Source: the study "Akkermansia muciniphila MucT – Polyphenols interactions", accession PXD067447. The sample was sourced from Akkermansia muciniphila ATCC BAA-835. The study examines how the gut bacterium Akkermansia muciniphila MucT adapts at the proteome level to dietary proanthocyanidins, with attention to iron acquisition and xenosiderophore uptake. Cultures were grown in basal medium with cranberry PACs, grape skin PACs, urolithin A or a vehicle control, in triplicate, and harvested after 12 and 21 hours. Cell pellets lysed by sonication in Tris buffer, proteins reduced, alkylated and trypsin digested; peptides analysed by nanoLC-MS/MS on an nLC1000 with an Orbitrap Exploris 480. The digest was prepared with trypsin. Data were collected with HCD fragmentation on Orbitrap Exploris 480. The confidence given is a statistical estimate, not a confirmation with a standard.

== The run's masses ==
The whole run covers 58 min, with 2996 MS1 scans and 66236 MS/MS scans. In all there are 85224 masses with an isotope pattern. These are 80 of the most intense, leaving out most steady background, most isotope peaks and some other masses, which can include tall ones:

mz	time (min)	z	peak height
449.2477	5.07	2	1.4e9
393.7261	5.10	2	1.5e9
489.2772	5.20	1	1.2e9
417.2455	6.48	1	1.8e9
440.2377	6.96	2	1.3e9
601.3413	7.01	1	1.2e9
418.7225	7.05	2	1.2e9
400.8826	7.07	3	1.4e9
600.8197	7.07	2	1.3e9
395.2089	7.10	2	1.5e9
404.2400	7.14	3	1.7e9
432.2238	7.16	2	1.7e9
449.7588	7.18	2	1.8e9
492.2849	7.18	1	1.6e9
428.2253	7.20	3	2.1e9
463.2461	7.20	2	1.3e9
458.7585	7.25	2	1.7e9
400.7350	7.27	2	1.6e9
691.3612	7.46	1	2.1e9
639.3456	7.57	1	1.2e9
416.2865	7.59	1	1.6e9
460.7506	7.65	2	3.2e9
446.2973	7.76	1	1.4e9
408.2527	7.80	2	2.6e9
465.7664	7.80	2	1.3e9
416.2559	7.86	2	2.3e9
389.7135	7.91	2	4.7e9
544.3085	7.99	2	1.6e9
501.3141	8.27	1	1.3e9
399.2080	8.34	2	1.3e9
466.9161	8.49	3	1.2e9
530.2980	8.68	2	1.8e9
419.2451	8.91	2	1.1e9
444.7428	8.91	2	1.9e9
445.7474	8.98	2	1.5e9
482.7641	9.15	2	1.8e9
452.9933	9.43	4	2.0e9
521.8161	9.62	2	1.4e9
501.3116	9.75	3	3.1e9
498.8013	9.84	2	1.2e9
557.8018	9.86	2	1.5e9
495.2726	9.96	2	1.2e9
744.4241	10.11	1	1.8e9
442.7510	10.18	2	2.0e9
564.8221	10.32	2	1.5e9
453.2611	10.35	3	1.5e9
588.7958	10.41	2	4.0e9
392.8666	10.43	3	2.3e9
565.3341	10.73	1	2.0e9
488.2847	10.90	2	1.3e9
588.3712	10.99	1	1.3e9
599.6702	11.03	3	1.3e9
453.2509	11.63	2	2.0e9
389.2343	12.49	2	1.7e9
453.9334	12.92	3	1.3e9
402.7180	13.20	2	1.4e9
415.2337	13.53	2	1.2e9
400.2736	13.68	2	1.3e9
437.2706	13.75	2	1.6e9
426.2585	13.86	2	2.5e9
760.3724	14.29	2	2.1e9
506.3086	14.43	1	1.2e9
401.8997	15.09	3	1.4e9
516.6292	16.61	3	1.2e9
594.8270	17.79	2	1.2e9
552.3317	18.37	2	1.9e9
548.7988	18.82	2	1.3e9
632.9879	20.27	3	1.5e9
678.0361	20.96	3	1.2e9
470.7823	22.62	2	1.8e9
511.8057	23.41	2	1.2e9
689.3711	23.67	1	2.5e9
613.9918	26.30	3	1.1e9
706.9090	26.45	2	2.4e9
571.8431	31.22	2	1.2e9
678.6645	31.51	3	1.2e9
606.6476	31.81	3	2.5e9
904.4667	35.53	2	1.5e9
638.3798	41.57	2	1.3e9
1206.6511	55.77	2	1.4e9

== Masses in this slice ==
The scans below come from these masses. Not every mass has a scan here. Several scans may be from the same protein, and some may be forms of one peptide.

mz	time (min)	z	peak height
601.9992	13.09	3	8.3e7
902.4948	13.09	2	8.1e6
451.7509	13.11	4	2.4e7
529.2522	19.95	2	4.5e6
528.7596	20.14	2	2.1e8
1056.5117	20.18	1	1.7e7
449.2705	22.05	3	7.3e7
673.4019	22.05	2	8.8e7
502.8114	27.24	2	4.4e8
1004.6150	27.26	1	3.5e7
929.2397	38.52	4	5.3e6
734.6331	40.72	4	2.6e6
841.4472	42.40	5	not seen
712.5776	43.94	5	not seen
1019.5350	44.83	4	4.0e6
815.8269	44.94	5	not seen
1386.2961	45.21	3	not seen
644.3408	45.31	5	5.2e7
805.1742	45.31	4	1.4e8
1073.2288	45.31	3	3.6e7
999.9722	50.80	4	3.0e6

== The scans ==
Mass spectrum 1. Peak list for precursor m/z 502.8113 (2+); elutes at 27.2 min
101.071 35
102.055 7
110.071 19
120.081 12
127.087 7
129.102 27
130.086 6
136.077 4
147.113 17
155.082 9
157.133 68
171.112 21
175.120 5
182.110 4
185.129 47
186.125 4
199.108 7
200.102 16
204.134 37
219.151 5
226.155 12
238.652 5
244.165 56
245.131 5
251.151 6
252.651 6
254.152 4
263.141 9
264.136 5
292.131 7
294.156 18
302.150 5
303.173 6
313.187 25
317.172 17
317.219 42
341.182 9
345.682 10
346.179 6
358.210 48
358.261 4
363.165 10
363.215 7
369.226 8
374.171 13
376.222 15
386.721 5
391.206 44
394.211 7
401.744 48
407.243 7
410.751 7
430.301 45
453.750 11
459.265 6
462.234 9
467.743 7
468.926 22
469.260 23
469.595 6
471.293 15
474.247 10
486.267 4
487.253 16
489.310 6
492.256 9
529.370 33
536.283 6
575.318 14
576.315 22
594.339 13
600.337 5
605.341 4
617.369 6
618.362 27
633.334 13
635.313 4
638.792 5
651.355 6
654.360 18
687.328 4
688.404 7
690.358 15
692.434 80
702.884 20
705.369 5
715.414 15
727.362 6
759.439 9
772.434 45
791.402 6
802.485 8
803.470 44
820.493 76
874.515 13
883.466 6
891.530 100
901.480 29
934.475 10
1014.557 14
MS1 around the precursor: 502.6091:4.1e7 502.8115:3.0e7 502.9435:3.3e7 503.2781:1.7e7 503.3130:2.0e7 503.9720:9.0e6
Fragment matches: y1 (147.113), y2 (204.134), y3 (317.219), y4 (430.301), y5 (529.370), y6 (692.434), y7 (820.493), y7++ (410.751), y8 (891.530), b2 (185.129), b3 (313.187), b5 (575.318), b6 (688.404), y1-H2O (129.102), y1-NH3 (130.086), y2-H2O (186.125), y7-NH3 (803.470), a2 (157.133), int AQY (363.165), int YVL (376.222), int AQYV (462.234), int YVLL (489.310), immonium Q (101.071), immonium Y (136.077)
Proposed peptide: IAQYVLLGK - confident, 99%
Protein: Alpha-glucan phosphorylase (Amuc_0235, B2UMC9)
Looks chimeric with: TPGVHLEGPFINPK, charge 3, m/z 502.61; its peaks: b2 (199.108), y2 (244.165), y3 (358.210), y4 (471.293), b5 (492.256), b6 (605.341), y5 (618.362), y6 (715.414), y7 (772.434), b8 (791.402), y8 (901.480), y9 (1014.557)

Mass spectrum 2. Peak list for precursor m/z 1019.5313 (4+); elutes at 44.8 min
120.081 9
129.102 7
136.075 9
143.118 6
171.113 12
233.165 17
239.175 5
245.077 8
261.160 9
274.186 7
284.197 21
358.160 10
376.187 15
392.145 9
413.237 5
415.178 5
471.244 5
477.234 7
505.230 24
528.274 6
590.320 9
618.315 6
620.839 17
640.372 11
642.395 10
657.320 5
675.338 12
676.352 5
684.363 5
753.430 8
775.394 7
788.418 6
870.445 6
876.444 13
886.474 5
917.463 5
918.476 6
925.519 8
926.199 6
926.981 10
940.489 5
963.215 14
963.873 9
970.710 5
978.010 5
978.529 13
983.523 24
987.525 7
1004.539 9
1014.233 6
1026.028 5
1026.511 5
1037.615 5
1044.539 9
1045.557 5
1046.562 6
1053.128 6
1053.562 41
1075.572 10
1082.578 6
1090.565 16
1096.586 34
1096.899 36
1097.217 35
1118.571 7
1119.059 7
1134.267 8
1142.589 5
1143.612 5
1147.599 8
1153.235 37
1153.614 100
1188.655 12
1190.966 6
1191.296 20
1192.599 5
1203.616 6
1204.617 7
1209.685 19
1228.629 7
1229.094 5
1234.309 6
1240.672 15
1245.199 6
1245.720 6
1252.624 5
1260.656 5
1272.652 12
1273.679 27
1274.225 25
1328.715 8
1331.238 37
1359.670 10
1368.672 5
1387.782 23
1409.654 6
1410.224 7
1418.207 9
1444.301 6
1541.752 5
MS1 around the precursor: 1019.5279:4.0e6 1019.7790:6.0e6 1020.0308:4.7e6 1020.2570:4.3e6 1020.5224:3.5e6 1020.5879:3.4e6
Fragment matches: y2 (274.186), y7 (775.394), y8 (876.444), y9 (1004.539), y10 (1075.572), y11 (1188.655), y20++ (1046.562), y23++ (1203.616), y25++ (1328.715), y26++ (1410.224), y26+++ (940.489), y29+++ (1053.562), y30+++ (1096.586), y31+++ (1134.267), y33+++ (1190.966), b2 (261.160), b3 (376.187), b4 (505.230), b5 (618.315), b6 (675.338), b7 (788.418), b8 (917.463), b23++ (1252.624), y9-NH3 (987.525), b6-H2O (657.320), a2 (233.165), a4 (477.234), a5 (590.320), int LGI (284.197), int DEL (358.160), int FDE (392.145), int ELGI (413.237), immonium F (120.081), immonium Y (136.075), y33+++ iso1 (1191.296)
Proposed peptide: LFDELGIEPEIYHLNEAHGLAAAFHVLAKTGSVEEVR - confident, 99%
Protein: Alpha-glucan phosphorylase (Amuc_0235, B2UMC9)

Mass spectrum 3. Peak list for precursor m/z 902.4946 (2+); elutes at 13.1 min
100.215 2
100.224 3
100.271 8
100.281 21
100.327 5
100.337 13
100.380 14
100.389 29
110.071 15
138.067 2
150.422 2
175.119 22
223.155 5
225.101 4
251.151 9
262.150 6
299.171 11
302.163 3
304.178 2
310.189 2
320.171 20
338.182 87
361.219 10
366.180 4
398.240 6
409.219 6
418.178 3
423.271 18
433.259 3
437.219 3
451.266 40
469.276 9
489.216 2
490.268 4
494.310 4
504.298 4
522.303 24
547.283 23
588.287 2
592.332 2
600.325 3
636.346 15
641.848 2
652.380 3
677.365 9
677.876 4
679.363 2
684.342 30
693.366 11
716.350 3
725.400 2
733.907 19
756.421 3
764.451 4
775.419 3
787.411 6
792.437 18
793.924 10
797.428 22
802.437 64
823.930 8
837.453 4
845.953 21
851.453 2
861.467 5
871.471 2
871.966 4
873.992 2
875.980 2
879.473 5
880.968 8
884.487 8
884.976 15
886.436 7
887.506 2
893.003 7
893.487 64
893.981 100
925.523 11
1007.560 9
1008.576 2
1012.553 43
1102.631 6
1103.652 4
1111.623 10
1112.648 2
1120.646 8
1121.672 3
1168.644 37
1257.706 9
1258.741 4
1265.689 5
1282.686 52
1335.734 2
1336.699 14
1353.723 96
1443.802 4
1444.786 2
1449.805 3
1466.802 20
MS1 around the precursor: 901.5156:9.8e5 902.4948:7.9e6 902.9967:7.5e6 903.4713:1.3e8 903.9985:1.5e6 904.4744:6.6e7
Fragment matches: y1 (175.119), y2 (262.150), y3 (361.219), y5 (547.283), y6 (684.342), y7 (797.428), y8 (925.523), y9 (1012.553), y10 (1111.623), y11 (1168.644), y12 (1282.686), y12++ (641.848), y13 (1353.723), y13++ (677.365), y14 (1466.802), y14++ (733.907), y15++ (802.437), y16++ (845.953), b3 (338.182), b4 (451.266), b5 (522.303), b6 (636.346), b7 (693.366), b8 (792.437), b9 (879.473), b10 (1007.560), b11 (1120.646), b12 (1257.706), y13-NH3 (1336.699), y14-NH3++ (725.400), y15-NH3++ (793.924), b3-H2O (320.171), b4-H2O (433.259), b11-H2O (1102.631), a3 (310.189), a4 (423.271), a5 (494.310), prec-H2O++ (893.487), prec-NH3++ (893.981), int HI-CO (223.155), int HI (251.151), int IAN (299.171), int SHIA (409.219), immonium H (110.071)
Proposed peptide: LSHIANGVSKLHGEVSR - confident, 99%
Protein: Alpha-glucan phosphorylase (Amuc_0235, B2UMC9)

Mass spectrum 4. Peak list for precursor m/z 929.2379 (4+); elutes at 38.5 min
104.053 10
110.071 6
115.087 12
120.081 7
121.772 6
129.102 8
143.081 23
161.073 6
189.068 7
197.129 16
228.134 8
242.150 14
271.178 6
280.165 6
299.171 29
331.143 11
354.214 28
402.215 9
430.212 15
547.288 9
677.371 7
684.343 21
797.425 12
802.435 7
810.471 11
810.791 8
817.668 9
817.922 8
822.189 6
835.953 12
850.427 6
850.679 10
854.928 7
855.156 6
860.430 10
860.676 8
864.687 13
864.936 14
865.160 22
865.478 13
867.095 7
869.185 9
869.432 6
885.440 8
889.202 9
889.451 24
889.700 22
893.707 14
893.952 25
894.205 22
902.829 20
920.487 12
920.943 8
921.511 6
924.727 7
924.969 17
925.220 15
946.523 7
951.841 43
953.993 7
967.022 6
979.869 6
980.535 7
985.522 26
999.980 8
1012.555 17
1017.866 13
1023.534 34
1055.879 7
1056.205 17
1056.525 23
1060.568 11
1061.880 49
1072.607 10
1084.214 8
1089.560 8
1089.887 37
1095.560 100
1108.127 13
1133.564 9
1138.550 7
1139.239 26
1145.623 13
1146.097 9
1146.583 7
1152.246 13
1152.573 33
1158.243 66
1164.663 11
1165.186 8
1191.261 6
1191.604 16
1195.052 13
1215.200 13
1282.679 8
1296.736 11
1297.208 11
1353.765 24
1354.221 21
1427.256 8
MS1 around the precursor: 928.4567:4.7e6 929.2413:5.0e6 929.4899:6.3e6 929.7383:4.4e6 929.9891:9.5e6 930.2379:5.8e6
Relative to scan 3, the neutral mass is about 1909.95 Da heavier. The peaks in common include that scan's y5, y6, y7, y9, y12, y13++ and y15++.
Fragment matches: y5 (547.288), y6 (684.343), y7 (797.425), y9 (1012.555), y12 (1282.679), y13++ (677.371), y15++ (802.435), y18++ (980.535), y20++ (1072.607), y21++ (1108.127), y22++ (1164.663), y23++ (1215.200), y23+++ (810.471), y24++ (1296.736), y25++ (1353.765), y25+++ (902.829), y26++ (1427.256), y26+++ (951.841), y27+++ (985.522), y28+++ (1023.534), y29+++ (1061.880), y30+++ (1095.560), y31+++ (1139.239), y32+++ (1158.243), b2 (143.081), b3 (242.150), b4 (299.171), b5 (430.212), a2 (115.087), a4 (271.178), a5 (402.215), prec-H2O++++ (924.727), prec-NH3++++ (924.969), int GM-CO (161.073), int GM (189.068), int AVG (228.134), immonium M (104.053), immonium H (110.071), immonium F (120.081), prec-NH3++++ iso1 (925.220)
Proposed peptide: AAVGMTDNTFNYTLAALRLSHIANGVSKLHGEVSR - confident, 99%
Protein: Alpha-glucan phosphorylase (Amuc_0235, B2UMC9)

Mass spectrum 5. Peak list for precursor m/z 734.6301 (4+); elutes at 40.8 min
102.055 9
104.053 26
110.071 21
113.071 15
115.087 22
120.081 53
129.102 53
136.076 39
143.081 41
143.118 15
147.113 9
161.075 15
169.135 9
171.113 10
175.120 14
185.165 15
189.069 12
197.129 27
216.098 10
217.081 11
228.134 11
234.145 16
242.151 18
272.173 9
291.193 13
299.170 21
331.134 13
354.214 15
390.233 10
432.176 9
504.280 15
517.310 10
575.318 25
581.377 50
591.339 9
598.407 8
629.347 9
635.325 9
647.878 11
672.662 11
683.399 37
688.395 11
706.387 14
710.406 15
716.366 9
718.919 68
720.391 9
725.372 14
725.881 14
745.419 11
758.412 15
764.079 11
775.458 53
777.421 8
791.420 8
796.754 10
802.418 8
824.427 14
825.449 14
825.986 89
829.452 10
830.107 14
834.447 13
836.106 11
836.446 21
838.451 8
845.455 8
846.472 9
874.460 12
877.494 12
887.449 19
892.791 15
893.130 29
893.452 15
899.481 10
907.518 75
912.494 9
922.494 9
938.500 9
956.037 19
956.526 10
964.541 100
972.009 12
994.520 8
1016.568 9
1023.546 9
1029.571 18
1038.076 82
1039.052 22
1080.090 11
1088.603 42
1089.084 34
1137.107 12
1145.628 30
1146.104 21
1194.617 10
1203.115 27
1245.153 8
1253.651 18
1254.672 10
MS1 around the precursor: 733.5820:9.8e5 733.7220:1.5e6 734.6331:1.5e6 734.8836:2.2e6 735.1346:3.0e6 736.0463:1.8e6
Compared with scan 4, the neutral mass is about 778.43 Da lighter. The peaks in common include that scan's b2, b3 and b4. Moved by the same mass, divided by the ion's charge: that scan's y20++ to 683.399 (y13++ here), y21++ to 718.919 (y14++ here), y22++ to 775.458 (y15++ here), y23++ to 825.986 (y16++ here), y24++ to 907.518 (y17++ here).
Fragment matches: y1 (147.113), y2 (234.145), y4 (390.233), y5 (504.280), y6 (575.318), y7 (688.395), y8 (825.449), y9 (912.494), y11++ (591.339), y12++ (647.878), y13++ (683.399), y14++ (718.919), y15++ (775.458), y15+++ (517.310), y16++ (825.986), y17++ (907.518), y18++ (964.541), y19++ (1038.076), y20++ (1088.603), y21++ (1145.628), y21+++ (764.079), y22++ (1203.115), y22+++ (802.418), y23++ (1253.651), y23+++ (836.106), b2 (143.081), b3 (242.151), b4 (299.170), y1-H2O (129.102), y14-NH3++ (710.406), y18-NH3++ (956.037), y19-NH3++ (1029.571), y20-NH3++ (1080.090), y21-NH3++ (1137.107), y22-NH3++ (1194.617), y23-NH3++ (1245.153), a2 (115.087), int AV-CO (143.118), int GM-CO (161.075), int AV (171.113), int GM (189.069), int NT (216.098), int TD (217.081), int AVG (228.134), immonium M (104.053), immonium H (110.071), immonium F (120.081), immonium Y (136.076), y23+++ iso1 (836.446)
Proposed peptide: AAVGMTDNTFNYTLAALRLSHIANGVSK - fairly confident, 90%
Protein: Alpha-glucan phosphorylase (Amuc_0235, B2UMC9)

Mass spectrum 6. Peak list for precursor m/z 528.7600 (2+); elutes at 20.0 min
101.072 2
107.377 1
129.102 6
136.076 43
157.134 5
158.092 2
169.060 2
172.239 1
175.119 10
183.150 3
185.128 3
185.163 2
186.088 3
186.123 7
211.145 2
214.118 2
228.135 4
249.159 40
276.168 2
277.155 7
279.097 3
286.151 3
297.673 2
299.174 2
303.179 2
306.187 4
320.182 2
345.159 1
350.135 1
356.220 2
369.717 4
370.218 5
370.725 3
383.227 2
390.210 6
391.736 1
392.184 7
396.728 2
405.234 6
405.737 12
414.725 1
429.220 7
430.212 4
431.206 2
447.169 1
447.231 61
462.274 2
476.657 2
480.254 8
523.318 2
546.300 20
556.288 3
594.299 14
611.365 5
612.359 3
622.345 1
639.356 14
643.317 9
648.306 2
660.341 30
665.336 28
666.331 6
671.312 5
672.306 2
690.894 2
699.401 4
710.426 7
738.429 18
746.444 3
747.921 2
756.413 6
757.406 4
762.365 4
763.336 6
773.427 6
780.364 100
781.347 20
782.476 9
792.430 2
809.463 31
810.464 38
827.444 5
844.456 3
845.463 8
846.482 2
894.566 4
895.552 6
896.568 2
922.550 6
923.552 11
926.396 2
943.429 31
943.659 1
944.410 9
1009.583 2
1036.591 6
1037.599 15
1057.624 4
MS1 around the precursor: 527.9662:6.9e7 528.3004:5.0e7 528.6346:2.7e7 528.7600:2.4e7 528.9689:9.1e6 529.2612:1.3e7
Fragment matches: y1 (175.119), y2 (276.168), y4 (480.254), y5 (594.299), y6 (665.336), y7 (780.364), y8 (943.429), b2 (277.155), b3 (392.184), b7 (781.347), y1-NH3 (158.092), y6-NH3 (648.306), y8-NH3 (926.396), b7-H2O (763.336), a2 (249.159), int YDA (350.135), immonium Y (136.076)
Proposed peptide: LYDANGFTR - confident, 99%
Protein: Alpha-glucan phosphorylase (Amuc_0235, B2UMC9)
Looks chimeric with: ANSRPIVALNVGSQR, charge 3, m/z 527.97; its peaks: b2 (186.088), y2 (303.179), y3 (390.210), b4 (429.220), y4 (447.231), y5 (546.300), b6 (639.356), y6 (660.341), b7 (738.429), y7 (773.427), b8 (809.463), b9 (922.550), b10 (1036.591)

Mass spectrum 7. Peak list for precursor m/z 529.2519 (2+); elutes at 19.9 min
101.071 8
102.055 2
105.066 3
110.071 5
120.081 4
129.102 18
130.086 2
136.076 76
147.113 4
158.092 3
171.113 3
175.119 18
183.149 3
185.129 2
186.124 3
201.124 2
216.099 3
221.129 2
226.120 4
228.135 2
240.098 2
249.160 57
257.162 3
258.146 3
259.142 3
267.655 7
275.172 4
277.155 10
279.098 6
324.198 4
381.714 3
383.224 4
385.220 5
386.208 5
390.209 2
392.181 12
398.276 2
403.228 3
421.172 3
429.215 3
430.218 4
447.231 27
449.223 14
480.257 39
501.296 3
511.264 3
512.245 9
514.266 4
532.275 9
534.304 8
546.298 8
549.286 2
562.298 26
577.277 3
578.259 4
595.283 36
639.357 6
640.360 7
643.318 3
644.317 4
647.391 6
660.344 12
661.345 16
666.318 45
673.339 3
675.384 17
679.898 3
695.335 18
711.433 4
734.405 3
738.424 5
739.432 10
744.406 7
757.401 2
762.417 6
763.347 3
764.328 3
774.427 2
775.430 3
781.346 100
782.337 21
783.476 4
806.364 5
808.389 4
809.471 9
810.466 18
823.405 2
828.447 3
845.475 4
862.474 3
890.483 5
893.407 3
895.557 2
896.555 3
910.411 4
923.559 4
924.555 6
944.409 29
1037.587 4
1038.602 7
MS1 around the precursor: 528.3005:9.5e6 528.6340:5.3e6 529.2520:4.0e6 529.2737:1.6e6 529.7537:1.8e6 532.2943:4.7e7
Compared with scan 6, the neutral mass is about 0.98 Da heavier. The peaks in common include that scan's b2, b3, y1 and y4. Shifted by that mass: that scan's b7 to 782.337, y5 to 595.283, y6 to 666.318, y7 to 781.346, y8 to 944.409.
Fragment matches: y1 (175.119), y4 (480.257), y5 (595.283), y6 (666.318), y7 (781.346), y8 (944.409), b2 (277.155), b3 (392.181), b7 (782.337), y1-NH3 (158.092), y5-H2O (577.277), y5-NH3 (578.259), b2-H2O (259.142), b7-H2O (764.328), a2 (249.160), int YD (279.098), int N[Deamidated]GFT (421.172), immonium F (120.081), immonium Y (136.076)
Proposed peptide: LYDAN[Deamidated]GFTR - confident, 99%
Protein: Alpha-glucan phosphorylase (Amuc_0235, B2UMC9)

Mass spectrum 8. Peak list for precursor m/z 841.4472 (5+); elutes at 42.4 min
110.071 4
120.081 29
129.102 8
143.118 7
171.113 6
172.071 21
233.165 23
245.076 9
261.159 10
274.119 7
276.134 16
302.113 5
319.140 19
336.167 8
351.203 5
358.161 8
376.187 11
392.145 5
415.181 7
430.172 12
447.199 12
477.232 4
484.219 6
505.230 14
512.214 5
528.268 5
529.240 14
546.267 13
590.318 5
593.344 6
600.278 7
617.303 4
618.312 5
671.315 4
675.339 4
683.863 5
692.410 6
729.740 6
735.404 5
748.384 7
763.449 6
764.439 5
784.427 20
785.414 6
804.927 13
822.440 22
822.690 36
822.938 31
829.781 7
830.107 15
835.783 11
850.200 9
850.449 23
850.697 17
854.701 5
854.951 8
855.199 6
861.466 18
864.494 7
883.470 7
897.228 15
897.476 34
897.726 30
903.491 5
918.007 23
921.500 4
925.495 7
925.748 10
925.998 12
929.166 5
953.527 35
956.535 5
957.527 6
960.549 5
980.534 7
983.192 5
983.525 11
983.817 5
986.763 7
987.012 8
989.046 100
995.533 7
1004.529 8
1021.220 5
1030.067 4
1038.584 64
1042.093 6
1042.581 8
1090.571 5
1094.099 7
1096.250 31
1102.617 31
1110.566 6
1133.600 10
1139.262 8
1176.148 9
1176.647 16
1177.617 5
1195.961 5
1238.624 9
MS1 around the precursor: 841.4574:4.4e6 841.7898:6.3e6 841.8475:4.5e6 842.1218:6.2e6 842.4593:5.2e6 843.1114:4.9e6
Against scan 2, the neutral mass is about 128.10 Da heavier. Recurring here: that scan's b2, b3, b4, b5 and b6. Moved by the same mass, divided by the ion's charge: scan 2's y7 to 903.491 (y8 here), y8 to 1004.529 (y9 here), y26+++ to 983.192 (y27+++ here), y29+++ to 1096.250 (y30+++ here), y30+++ to 1139.262 (y31+++ here).
Fragment matches: y8 (903.491), y9 (1004.529), y20++ (1042.093), y27+++ (983.192), y30+++ (1096.250), y31+++ (1139.262), y33+++ (1195.961), b2 (261.159), b3 (376.187), b4 (505.230), b5 (618.312), b6 (675.339), y1-H2O (129.102), b11-H2O (1238.624), a2 (233.165), a4 (477.232), a5 (590.318), immonium H (110.071), immonium F (120.081), y27+++ iso1 (983.525)
Proposed peptide: LFDELGIEPEIYHLNEAHGLAAAFHVLAKTGSVEEVRK - fairly confident, 90%
Protein: Alpha-glucan phosphorylase (Amuc_0235, B2UMC9)
Looks chimeric with: GNFQVAALLLEKGADMTAVNKFGK, charge 3, m/z 841.45; its peaks: b2 (172.071), b3 (319.140), y3 (351.203), b4 (447.199), b5 (546.267), y5 (593.344), b6 (617.303), y6 (692.410), y7 (763.449), y8 (864.494), y9 (995.533), y10 (1110.566)

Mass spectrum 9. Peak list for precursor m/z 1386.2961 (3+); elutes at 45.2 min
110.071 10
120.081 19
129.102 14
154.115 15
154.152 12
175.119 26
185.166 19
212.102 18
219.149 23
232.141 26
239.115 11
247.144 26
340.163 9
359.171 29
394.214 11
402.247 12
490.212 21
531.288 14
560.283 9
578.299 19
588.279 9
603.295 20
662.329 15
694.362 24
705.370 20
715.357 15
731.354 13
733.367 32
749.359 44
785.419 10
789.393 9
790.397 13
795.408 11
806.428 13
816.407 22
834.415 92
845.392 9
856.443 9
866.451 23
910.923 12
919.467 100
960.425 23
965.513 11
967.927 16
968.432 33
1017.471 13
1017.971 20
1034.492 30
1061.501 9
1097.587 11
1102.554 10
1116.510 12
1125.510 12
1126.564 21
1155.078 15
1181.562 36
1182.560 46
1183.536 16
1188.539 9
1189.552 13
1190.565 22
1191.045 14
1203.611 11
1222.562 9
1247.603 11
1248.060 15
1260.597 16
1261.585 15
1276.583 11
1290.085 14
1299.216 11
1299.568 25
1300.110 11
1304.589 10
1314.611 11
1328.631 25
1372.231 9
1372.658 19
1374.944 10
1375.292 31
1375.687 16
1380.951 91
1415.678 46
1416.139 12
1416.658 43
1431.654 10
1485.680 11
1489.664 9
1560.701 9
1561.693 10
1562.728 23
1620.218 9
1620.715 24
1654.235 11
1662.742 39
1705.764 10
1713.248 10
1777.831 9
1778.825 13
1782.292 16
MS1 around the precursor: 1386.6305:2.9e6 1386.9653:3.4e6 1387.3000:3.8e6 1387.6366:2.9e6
Fragment matches: y1 (175.119), y3 (402.247), y4 (531.288), y5 (662.329), y6 (749.359), y8 (919.467), y9 (1034.492), y10 (1181.562), y11 (1328.631), y12 (1415.678), y13 (1562.728), y15 (1777.831), b2 (247.144), b3 (394.214), b6 (733.367), b7 (834.415), b10 (1189.552), b11 (1260.597), b13 (1431.654), b14 (1560.701), b17++ (967.927), b18++ (1017.471), y6-H2O (731.354), y22-H2O++ (1290.085), b5-H2O (578.299), b6-H2O (715.357), b7-H2O (816.407), b20-NH3++ (1116.510), a2 (219.149), a6 (705.370), int TTH (340.163), immonium H (110.071), immonium F (120.081), b17++ iso1 (968.432), b18++ iso1 (1017.971), y10 iso1 (1182.560), b14 iso1 (1561.693), y15 iso1 (1778.825)
Proposed peptide: FVFTTHTPEEAGNEKMDVNTMNTFSFFDGLSMEQVR - confident, 99%
Protein: Alpha-glucan phosphorylase (Amuc_0235, B2UMC9)

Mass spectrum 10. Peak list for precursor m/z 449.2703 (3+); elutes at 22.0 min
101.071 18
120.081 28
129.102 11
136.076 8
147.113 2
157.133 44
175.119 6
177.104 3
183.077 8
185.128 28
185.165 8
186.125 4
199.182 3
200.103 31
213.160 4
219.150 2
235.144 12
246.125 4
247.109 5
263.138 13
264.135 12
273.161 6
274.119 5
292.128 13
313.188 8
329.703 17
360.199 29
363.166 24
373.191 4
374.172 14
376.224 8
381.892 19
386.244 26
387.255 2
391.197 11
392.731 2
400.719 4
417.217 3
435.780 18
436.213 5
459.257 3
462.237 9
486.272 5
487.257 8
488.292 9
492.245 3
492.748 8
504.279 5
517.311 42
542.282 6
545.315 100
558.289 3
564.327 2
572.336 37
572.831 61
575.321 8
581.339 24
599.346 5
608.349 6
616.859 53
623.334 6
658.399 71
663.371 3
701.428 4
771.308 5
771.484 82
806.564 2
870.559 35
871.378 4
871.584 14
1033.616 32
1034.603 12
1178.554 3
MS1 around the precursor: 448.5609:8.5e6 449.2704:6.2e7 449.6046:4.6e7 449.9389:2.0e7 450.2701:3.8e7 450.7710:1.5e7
Relative to scan 1, this peptide measures about 341.18 Da heavier. Shared peaks include scan 1's b2, b3 and b5. Shifted by that mass: scan 1's y1 to 488.292 (y5 here), y2 to 545.315 (y6 here), y3 to 658.399 (y7 here), y4 to 771.484 (y8 here), y5 to 870.559 (y9 here).
Fragment matches: y1 (175.119), y4 (360.199), y5 (488.292), y6 (545.315), y6++ (273.161), y7 (658.399), y7++ (329.703), y8 (771.484), y8++ (386.244), y9 (870.559), y9++ (435.780), y10 (1033.616), y10++ (517.311), y11++ (581.339), y12++ (616.859), b2 (185.128), b3 (313.188), b5 (575.321), y11-NH3++ (572.831), y12-NH3++ (608.349), b5-NH3 (558.289), a2 (157.133), int VL-CO (185.165), int GK (186.125), int AQ (200.103), int VL (213.160), int YV-CO (235.144), int YV (263.138), int QY-CO (264.135), int QY (292.128), int AQY (363.166), int YVL (376.224), int QYV (391.197), int AQYV (462.237), int QYVL (504.279), immonium Q (101.071), immonium Y (136.076)
Proposed peptide: IAQYVLLGKGGAR - confident, 99%
Protein: Alpha-glucan phosphorylase (Amuc_0235, B2UMC9)

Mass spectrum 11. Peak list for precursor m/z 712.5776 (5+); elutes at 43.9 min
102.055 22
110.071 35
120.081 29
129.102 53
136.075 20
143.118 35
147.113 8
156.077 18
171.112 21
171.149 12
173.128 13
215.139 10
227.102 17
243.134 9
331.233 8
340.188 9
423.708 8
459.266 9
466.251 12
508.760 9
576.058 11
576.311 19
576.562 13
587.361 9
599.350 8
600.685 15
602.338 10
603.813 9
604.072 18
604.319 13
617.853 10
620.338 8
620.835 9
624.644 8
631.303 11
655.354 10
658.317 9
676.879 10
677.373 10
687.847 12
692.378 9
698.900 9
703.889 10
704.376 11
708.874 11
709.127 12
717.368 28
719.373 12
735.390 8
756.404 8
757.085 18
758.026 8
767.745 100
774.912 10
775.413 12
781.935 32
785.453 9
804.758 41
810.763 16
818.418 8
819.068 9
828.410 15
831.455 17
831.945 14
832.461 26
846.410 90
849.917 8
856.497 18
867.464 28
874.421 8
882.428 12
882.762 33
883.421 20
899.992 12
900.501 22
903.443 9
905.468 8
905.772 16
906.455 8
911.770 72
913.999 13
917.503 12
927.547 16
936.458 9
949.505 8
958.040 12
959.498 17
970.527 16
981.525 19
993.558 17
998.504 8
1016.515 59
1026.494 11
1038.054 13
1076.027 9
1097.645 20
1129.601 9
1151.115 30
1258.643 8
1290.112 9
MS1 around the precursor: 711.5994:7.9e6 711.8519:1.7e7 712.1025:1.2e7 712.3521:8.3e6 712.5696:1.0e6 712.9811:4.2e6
Fragment matches: y1 (147.113), y3 (331.233), y7 (785.453), y8 (856.497), y9 (927.547), y11 (1097.645), y12++ (617.853), y15++ (774.912), y16++ (831.455), y17++ (899.992), y18++ (981.525), y19++ (1038.054), y19+++ (692.378), y20+++ (735.390), y21++ (1151.115), y21+++ (767.745), y22+++ (810.763), y24+++ (867.464), b6 (602.338), b7 (717.368), b8 (846.410), b8++ (423.708), b9 (959.498), b10 (1016.515), b10++ (508.760), b11 (1129.601), b12 (1258.643), y1-H2O (129.102), b8-H2O (828.410), b10-H2O (998.504), a8 (818.418), int LG-CO (143.118), int LG (171.112), int EL-CO (215.139), int EP (227.102), int EL (243.134), int IEP (340.188), immonium E (102.055), immonium H (110.071), immonium F (120.081), immonium Y (136.075), y15++ iso1 (775.413), y17++ iso1 (900.501)
Proposed peptide: GGARLFDELGIEPEIYHLNEAHGLAAAFHVLAK - confident, 99%
Protein: Alpha-glucan phosphorylase (Amuc_0235, B2UMC9)

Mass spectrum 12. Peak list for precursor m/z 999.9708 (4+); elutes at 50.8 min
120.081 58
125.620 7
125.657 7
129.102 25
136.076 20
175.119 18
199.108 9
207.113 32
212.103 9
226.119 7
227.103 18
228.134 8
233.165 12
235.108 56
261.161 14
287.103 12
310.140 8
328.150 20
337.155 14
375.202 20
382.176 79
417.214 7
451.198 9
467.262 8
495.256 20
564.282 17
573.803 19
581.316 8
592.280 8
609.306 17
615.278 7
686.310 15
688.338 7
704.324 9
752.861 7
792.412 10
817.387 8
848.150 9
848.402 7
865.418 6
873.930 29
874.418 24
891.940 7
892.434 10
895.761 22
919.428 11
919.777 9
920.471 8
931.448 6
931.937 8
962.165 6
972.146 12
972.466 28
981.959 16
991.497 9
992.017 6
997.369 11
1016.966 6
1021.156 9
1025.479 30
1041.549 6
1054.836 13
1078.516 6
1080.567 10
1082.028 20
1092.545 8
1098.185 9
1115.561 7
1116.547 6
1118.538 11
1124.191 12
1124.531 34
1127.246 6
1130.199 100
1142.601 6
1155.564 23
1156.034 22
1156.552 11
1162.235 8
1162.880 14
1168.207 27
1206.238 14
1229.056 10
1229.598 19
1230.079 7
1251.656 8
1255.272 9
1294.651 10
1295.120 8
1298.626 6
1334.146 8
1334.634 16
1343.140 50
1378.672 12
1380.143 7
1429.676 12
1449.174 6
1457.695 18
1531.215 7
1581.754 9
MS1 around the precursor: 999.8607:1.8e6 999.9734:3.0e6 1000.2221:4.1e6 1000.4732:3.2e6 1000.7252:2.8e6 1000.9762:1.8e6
Fragment matches: y1 (175.119), y9++ (573.803), y11++ (688.338), y12++ (752.861), y13++ (817.387), y14++ (873.930), y15++ (931.448), y16++ (981.959), y17++ (1025.479), y18++ (1082.028), y19++ (1155.564), y22++ (1343.140), y22+++ (895.761), y23++ (1378.672), y23+++ (919.428), y25++ (1457.695), y26++ (1531.215), y26+++ (1021.156), y27++ (1581.754), y27+++ (1054.836), y29+++ (1130.199), y30+++ (1168.207), b2 (235.108), b3 (382.176), b4 (495.256), b5 (609.306), y14-NH3++ (865.418), y17-NH3++ (1016.966), y22-H2O++ (1334.146), y22-NH3++ (1334.634), y25-NH3++ (1449.174), b5-NH3 (592.280), a2 (207.113), int PE-CO (199.108), int NP (212.103), int PE (227.103), int LN (228.134), int FL-CO (233.165), int FL (261.161), int PET-H2O (310.140), int PET (328.150), int FLN (375.202), immonium F (120.081), immonium Y (136.076)
Proposed peptide: AYFLNPETFGTAPMFFLSTDLEENDEESRNISRR - confident, 99%
Protein: Alpha-glucan phosphorylase (Amuc_0235, B2UMC9)

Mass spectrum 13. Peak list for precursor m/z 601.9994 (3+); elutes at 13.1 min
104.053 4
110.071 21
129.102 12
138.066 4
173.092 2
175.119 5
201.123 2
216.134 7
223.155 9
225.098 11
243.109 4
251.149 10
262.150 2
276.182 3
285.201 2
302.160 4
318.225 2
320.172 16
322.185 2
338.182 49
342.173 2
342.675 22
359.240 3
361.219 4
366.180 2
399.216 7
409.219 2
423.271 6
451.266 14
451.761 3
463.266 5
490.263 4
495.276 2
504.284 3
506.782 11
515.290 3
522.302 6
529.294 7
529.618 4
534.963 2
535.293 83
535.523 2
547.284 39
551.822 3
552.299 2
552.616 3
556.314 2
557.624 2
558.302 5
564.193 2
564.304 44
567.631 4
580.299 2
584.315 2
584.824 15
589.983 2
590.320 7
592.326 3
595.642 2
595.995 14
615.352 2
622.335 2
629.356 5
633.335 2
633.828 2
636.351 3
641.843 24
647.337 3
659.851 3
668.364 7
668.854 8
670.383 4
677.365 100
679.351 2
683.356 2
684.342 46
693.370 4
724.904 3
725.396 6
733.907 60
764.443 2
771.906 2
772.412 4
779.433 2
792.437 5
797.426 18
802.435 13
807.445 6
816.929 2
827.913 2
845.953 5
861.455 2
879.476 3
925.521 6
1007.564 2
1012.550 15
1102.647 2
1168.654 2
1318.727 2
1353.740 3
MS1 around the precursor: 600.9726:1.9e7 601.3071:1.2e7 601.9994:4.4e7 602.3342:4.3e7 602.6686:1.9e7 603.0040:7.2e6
Same neutral mass as scan 3, at another charge and at about the same time. The peaks in common include that scan's y7, y8, y9, y12++, y13++, y14++, y15++ and y16++.
Fragment matches: y1 (175.119), y2 (262.150), y3 (361.219), y4 (490.263), y5 (547.284), y6 (684.342), y6++ (342.675), y7 (797.426), y7++ (399.216), y8 (925.521), y8++ (463.266), y9 (1012.550), y9++ (506.782), y10++ (556.314), y11++ (584.824), y12++ (641.843), y13++ (677.365), y14++ (733.907), y15++ (802.435), y15+++ (535.293), y16++ (845.953), y16+++ (564.304), b2 (201.123), b3 (338.182), b4 (451.266), b5 (522.302), b6 (636.351), b7 (693.370), b8 (792.437), b9 (879.476), b10 (1007.564), b10++ (504.284), b12++ (629.356), y12-NH3++ (633.335), y13-H2O++ (668.364), y13-NH3++ (668.854), y14-H2O++ (724.904), y14-NH3++ (725.396), b3-H2O (320.172), b9-H2O (861.455), b10-H2O++ (495.276), b11-H2O++ (551.822), a4 (423.271), a8 (764.443), prec-H2O+++ (595.995), int SK (216.134), int HI-CO (223.155), int SH (225.098), int ANG (243.109), int HI (251.149), int HIA (322.185), int SHIA (409.219), immonium H (110.071)
Proposed peptide: LSHIANGVSKLHGEVSR - confident, 99%
Protein: Alpha-glucan phosphorylase (Amuc_0235, B2UMC9)

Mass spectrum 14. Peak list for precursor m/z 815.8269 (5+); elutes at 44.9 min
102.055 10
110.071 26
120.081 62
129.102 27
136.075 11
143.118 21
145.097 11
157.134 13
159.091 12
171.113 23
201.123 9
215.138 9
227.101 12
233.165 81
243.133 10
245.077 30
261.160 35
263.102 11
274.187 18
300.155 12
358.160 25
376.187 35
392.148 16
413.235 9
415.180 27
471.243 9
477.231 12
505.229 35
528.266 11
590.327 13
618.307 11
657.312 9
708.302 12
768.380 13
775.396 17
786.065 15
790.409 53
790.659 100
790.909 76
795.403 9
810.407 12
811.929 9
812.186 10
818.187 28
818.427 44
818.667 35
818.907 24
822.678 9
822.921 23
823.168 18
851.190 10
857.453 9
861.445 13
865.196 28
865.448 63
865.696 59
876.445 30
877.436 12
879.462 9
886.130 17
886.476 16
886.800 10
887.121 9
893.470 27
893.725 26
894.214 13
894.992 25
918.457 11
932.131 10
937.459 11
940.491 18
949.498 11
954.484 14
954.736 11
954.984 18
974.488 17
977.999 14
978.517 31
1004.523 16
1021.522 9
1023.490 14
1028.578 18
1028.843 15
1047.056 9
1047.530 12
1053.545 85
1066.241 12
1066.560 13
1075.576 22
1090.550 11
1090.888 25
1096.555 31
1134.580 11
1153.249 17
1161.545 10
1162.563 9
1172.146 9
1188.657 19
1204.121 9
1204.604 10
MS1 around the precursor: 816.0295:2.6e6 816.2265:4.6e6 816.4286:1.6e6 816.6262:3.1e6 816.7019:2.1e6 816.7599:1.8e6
The same neutral mass as scan 2, in a different charge state and at about the same time. Shared peaks include that scan's y2, y7, y8, y9, y10, y11, y26+++ and y29+++.
Fragment matches: y2 (274.187), y7 (775.396), y8 (876.445), y9 (1004.523), y10 (1075.576), y11 (1188.657), y16++ (857.453), y25+++ (886.130), y26+++ (940.491), y29+++ (1053.545), y30+++ (1096.555), y32+++ (1153.249), b2 (261.160), b3 (376.187), b4 (505.229), b5 (618.307), b6-H2O (657.312), a2 (233.165), a4 (477.231), int ELG (300.155), int DEL (358.160), int FDE (392.148), int DELG (415.180), immonium E (102.055), immonium H (110.071), immonium F (120.081), immonium Y (136.075)
Proposed peptide: LFDELGIEPEIYHLNEAHGLAAAFHVLAKTGSVEEVR - fairly confident, 90%
Protein: Alpha-glucan phosphorylase (Amuc_0235, B2UMC9)

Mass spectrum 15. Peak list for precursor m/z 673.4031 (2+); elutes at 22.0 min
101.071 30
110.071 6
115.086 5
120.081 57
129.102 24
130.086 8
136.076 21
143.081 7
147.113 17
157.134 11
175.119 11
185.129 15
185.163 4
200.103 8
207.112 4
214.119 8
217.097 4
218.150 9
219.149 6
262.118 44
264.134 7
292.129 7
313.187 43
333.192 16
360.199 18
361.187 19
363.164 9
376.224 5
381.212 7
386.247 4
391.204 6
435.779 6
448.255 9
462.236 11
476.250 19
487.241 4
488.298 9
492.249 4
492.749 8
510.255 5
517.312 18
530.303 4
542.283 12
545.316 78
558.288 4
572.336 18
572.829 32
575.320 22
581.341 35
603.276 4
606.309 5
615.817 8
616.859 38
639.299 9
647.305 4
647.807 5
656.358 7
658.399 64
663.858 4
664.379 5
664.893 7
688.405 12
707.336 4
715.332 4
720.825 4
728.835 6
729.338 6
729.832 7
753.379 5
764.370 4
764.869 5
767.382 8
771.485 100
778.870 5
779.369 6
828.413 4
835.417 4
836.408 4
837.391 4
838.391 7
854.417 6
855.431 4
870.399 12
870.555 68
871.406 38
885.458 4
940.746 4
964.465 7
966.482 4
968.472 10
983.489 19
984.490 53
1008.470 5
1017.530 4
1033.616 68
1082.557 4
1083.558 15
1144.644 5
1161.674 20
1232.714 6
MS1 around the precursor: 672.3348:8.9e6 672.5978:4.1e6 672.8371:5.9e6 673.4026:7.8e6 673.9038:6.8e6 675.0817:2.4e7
The same neutral mass as scan 10, at another charge and at about the same time. Recurring here: that scan's y8, y8++, y9, y9++, y10, y10++, y11++ and y12++.
Fragment matches: y1 (175.119), y4 (360.199), y5 (488.298), y6 (545.316), y7 (658.399), y8 (771.485), y8++ (386.247), y9 (870.555), y9++ (435.779), y10 (1033.616), y10++ (517.312), y11 (1161.674), y11++ (581.341), y12 (1232.714), y12++ (616.859), b2 (185.129), b3 (313.187), b4 (476.250), b5 (575.320), b6 (688.405), y11-NH3 (1144.644), y11-NH3++ (572.829), b5-NH3 (558.288), a2 (157.134), a4 (448.255), prec-NH3++ (664.893), int AQ (200.103), int QY-CO (264.134), int QY (292.129), int AQY (363.164), int YVL (376.224), int AQYV (462.236), immonium Q (101.071), immonium Y (136.076)
Proposed peptide: IAQYVLLGKGGAR - confident, 99%
Protein: Alpha-glucan phosphorylase (Amuc_0235, B2UMC9)
Looks chimeric with: GGFVICKEEYAK, charge 2, m/z 672.33; its peaks: y1 (147.113), y2 (218.150), b3 (262.118), b4 (361.187), y3 (381.212), y4 (510.255), y5 (639.299), y7 (870.399), y8 (983.489), y9 (1082.557)

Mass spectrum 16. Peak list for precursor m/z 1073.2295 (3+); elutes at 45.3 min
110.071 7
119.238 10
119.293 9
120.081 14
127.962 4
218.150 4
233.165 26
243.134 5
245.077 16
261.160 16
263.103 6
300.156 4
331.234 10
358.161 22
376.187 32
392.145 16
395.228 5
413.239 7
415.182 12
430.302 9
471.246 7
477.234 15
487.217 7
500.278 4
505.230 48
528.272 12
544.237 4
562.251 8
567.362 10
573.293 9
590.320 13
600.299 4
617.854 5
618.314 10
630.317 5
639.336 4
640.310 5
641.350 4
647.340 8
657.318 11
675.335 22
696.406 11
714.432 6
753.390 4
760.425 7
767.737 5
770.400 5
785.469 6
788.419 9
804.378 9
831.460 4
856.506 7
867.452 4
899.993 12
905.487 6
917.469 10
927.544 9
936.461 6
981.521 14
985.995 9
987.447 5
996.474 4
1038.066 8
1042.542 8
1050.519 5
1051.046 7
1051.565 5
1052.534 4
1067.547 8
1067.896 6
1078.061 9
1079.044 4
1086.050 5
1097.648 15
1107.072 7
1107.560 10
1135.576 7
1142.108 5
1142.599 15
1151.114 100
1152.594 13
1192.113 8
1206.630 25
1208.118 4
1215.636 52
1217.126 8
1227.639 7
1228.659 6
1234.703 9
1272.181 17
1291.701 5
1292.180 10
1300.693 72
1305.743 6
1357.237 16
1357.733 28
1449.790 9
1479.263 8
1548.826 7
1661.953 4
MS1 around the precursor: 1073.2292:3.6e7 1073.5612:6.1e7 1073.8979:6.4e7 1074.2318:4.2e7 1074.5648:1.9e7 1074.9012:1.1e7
Against scan 11, the neutral mass is about 341.18 Da lighter. Recurring here: scan 11's y9, y11, y12++, y16++, y17++, y18++, y19++ and y21++. Shifted by that mass: that scan's b6 to 261.160 (b2 here), b7 to 376.187 (b3 here), b8 to 505.230 (b4 here), b9 to 618.314 (b5 here), b10 to 675.335 (b6 here).
Fragment matches: y2 (218.150), y3 (331.234), y4 (430.302), y5 (567.362), y6 (714.432), y7 (785.469), y8 (856.506), y9 (927.544), y11 (1097.648), y12 (1234.703), y12++ (617.854), y13 (1305.743), y15 (1548.826), y16++ (831.460), y17++ (899.993), y18++ (981.521), y19++ (1038.066), y21++ (1151.114), y22++ (1215.636), y23++ (1272.181), y24++ (1300.693), y25++ (1357.237), y27++ (1479.263), b2 (261.160), b3 (376.187), b4 (505.230), b5 (618.314), b6 (675.335), b7 (788.419), b8 (917.469), y21-H2O++ (1142.108), y21-NH3++ (1142.599), y22-H2O++ (1206.630), y24-NH3++ (1292.180), b4-H2O (487.217), b5-H2O (600.299), b6-H2O (657.318), b7-H2O (770.400), b22-H2O++ (1208.118), a2 (233.165), a4 (477.234), a5 (590.320), a6 (647.340), a7 (760.425), prec-NH3+++ (1067.547), int EL (243.134), int DE (245.077), int FD (263.103), int ELG (300.156), int DEL (358.161), int FDE (392.145), int ELGI (413.239), int DELG (415.182), int PEIYH (640.310), int PEIYHL (753.390), immonium H (110.071), immonium F (120.081), y25++ iso1 (1357.733)
Proposed peptide: LFDELGIEPEIYHLNEAHGLAAAFHVLAK - confident, 99%
Protein: Alpha-glucan phosphorylase (Amuc_0235, B2UMC9)

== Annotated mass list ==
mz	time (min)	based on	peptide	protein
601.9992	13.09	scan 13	LSHIANGVSKLHGEVSR	Alpha-glucan phosphorylase (B2UMC9)
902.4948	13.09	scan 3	LSHIANGVSKLHGEVSR	Alpha-glucan phosphorylase (B2UMC9)
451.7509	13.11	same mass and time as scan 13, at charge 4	LSHIANGVSKLHGEVSR	Alpha-glucan phosphorylase (B2UMC9)
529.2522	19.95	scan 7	LYDAN[Deamidated]GFTR	Alpha-glucan phosphorylase (B2UMC9)
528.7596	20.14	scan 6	LYDANGFTR	Alpha-glucan phosphorylase (B2UMC9)
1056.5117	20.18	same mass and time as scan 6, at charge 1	LYDANGFTR	Alpha-glucan phosphorylase (B2UMC9)
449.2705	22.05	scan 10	IAQYVLLGKGGAR	Alpha-glucan phosphorylase (B2UMC9)
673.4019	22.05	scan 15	IAQYVLLGKGGAR	Alpha-glucan phosphorylase (B2UMC9)
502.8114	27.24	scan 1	IAQYVLLGK	Alpha-glucan phosphorylase (B2UMC9)
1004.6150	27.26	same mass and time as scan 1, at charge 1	IAQYVLLGK	Alpha-glucan phosphorylase (B2UMC9)
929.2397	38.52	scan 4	AAVGMTDNTFNYTLAALRLSHIANGVSKLHGEVSR	Alpha-glucan phosphorylase (B2UMC9)
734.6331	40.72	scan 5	AAVGMTDNTFNYTLAALRLSHIANGVSK	Alpha-glucan phosphorylase (B2UMC9)
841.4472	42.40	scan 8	LFDELGIEPEIYHLNEAHGLAAAFHVLAKTGSVEEVRK	Alpha-glucan phosphorylase (B2UMC9)
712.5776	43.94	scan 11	GGARLFDELGIEPEIYHLNEAHGLAAAFHVLAK	Alpha-glucan phosphorylase (B2UMC9)
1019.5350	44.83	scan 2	LFDELGIEPEIYHLNEAHGLAAAFHVLAKTGSVEEVR	Alpha-glucan phosphorylase (B2UMC9)
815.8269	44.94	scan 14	LFDELGIEPEIYHLNEAHGLAAAFHVLAKTGSVEEVR	Alpha-glucan phosphorylase (B2UMC9)
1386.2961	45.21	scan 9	FVFTTHTPEEAGNEKMDVNTMNTFSFFDGLSMEQVR	Alpha-glucan phosphorylase (B2UMC9)
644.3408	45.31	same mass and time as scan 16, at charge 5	LFDELGIEPEIYHLNEAHGLAAAFHVLAK	Alpha-glucan phosphorylase (B2UMC9)
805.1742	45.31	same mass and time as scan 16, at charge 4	LFDELGIEPEIYHLNEAHGLAAAFHVLAK	Alpha-glucan phosphorylase (B2UMC9)
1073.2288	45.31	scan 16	LFDELGIEPEIYHLNEAHGLAAAFHVLAK	Alpha-glucan phosphorylase (B2UMC9)
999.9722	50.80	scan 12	AYFLNPETFGTAPMFFLSTDLEENDEESRNISRR	Alpha-glucan phosphorylase (B2UMC9)

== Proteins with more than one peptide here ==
- Scans 1, 2, 3, 4, 5, 6, 7, 8, 9, 10, 11, 12, 13, 14, 15 and 16: 12 peptides of Alpha-glucan phosphorylase (Amuc_0235, B2UMC9). These scans cover residues 116-209 and 211-281 of its 554 residues.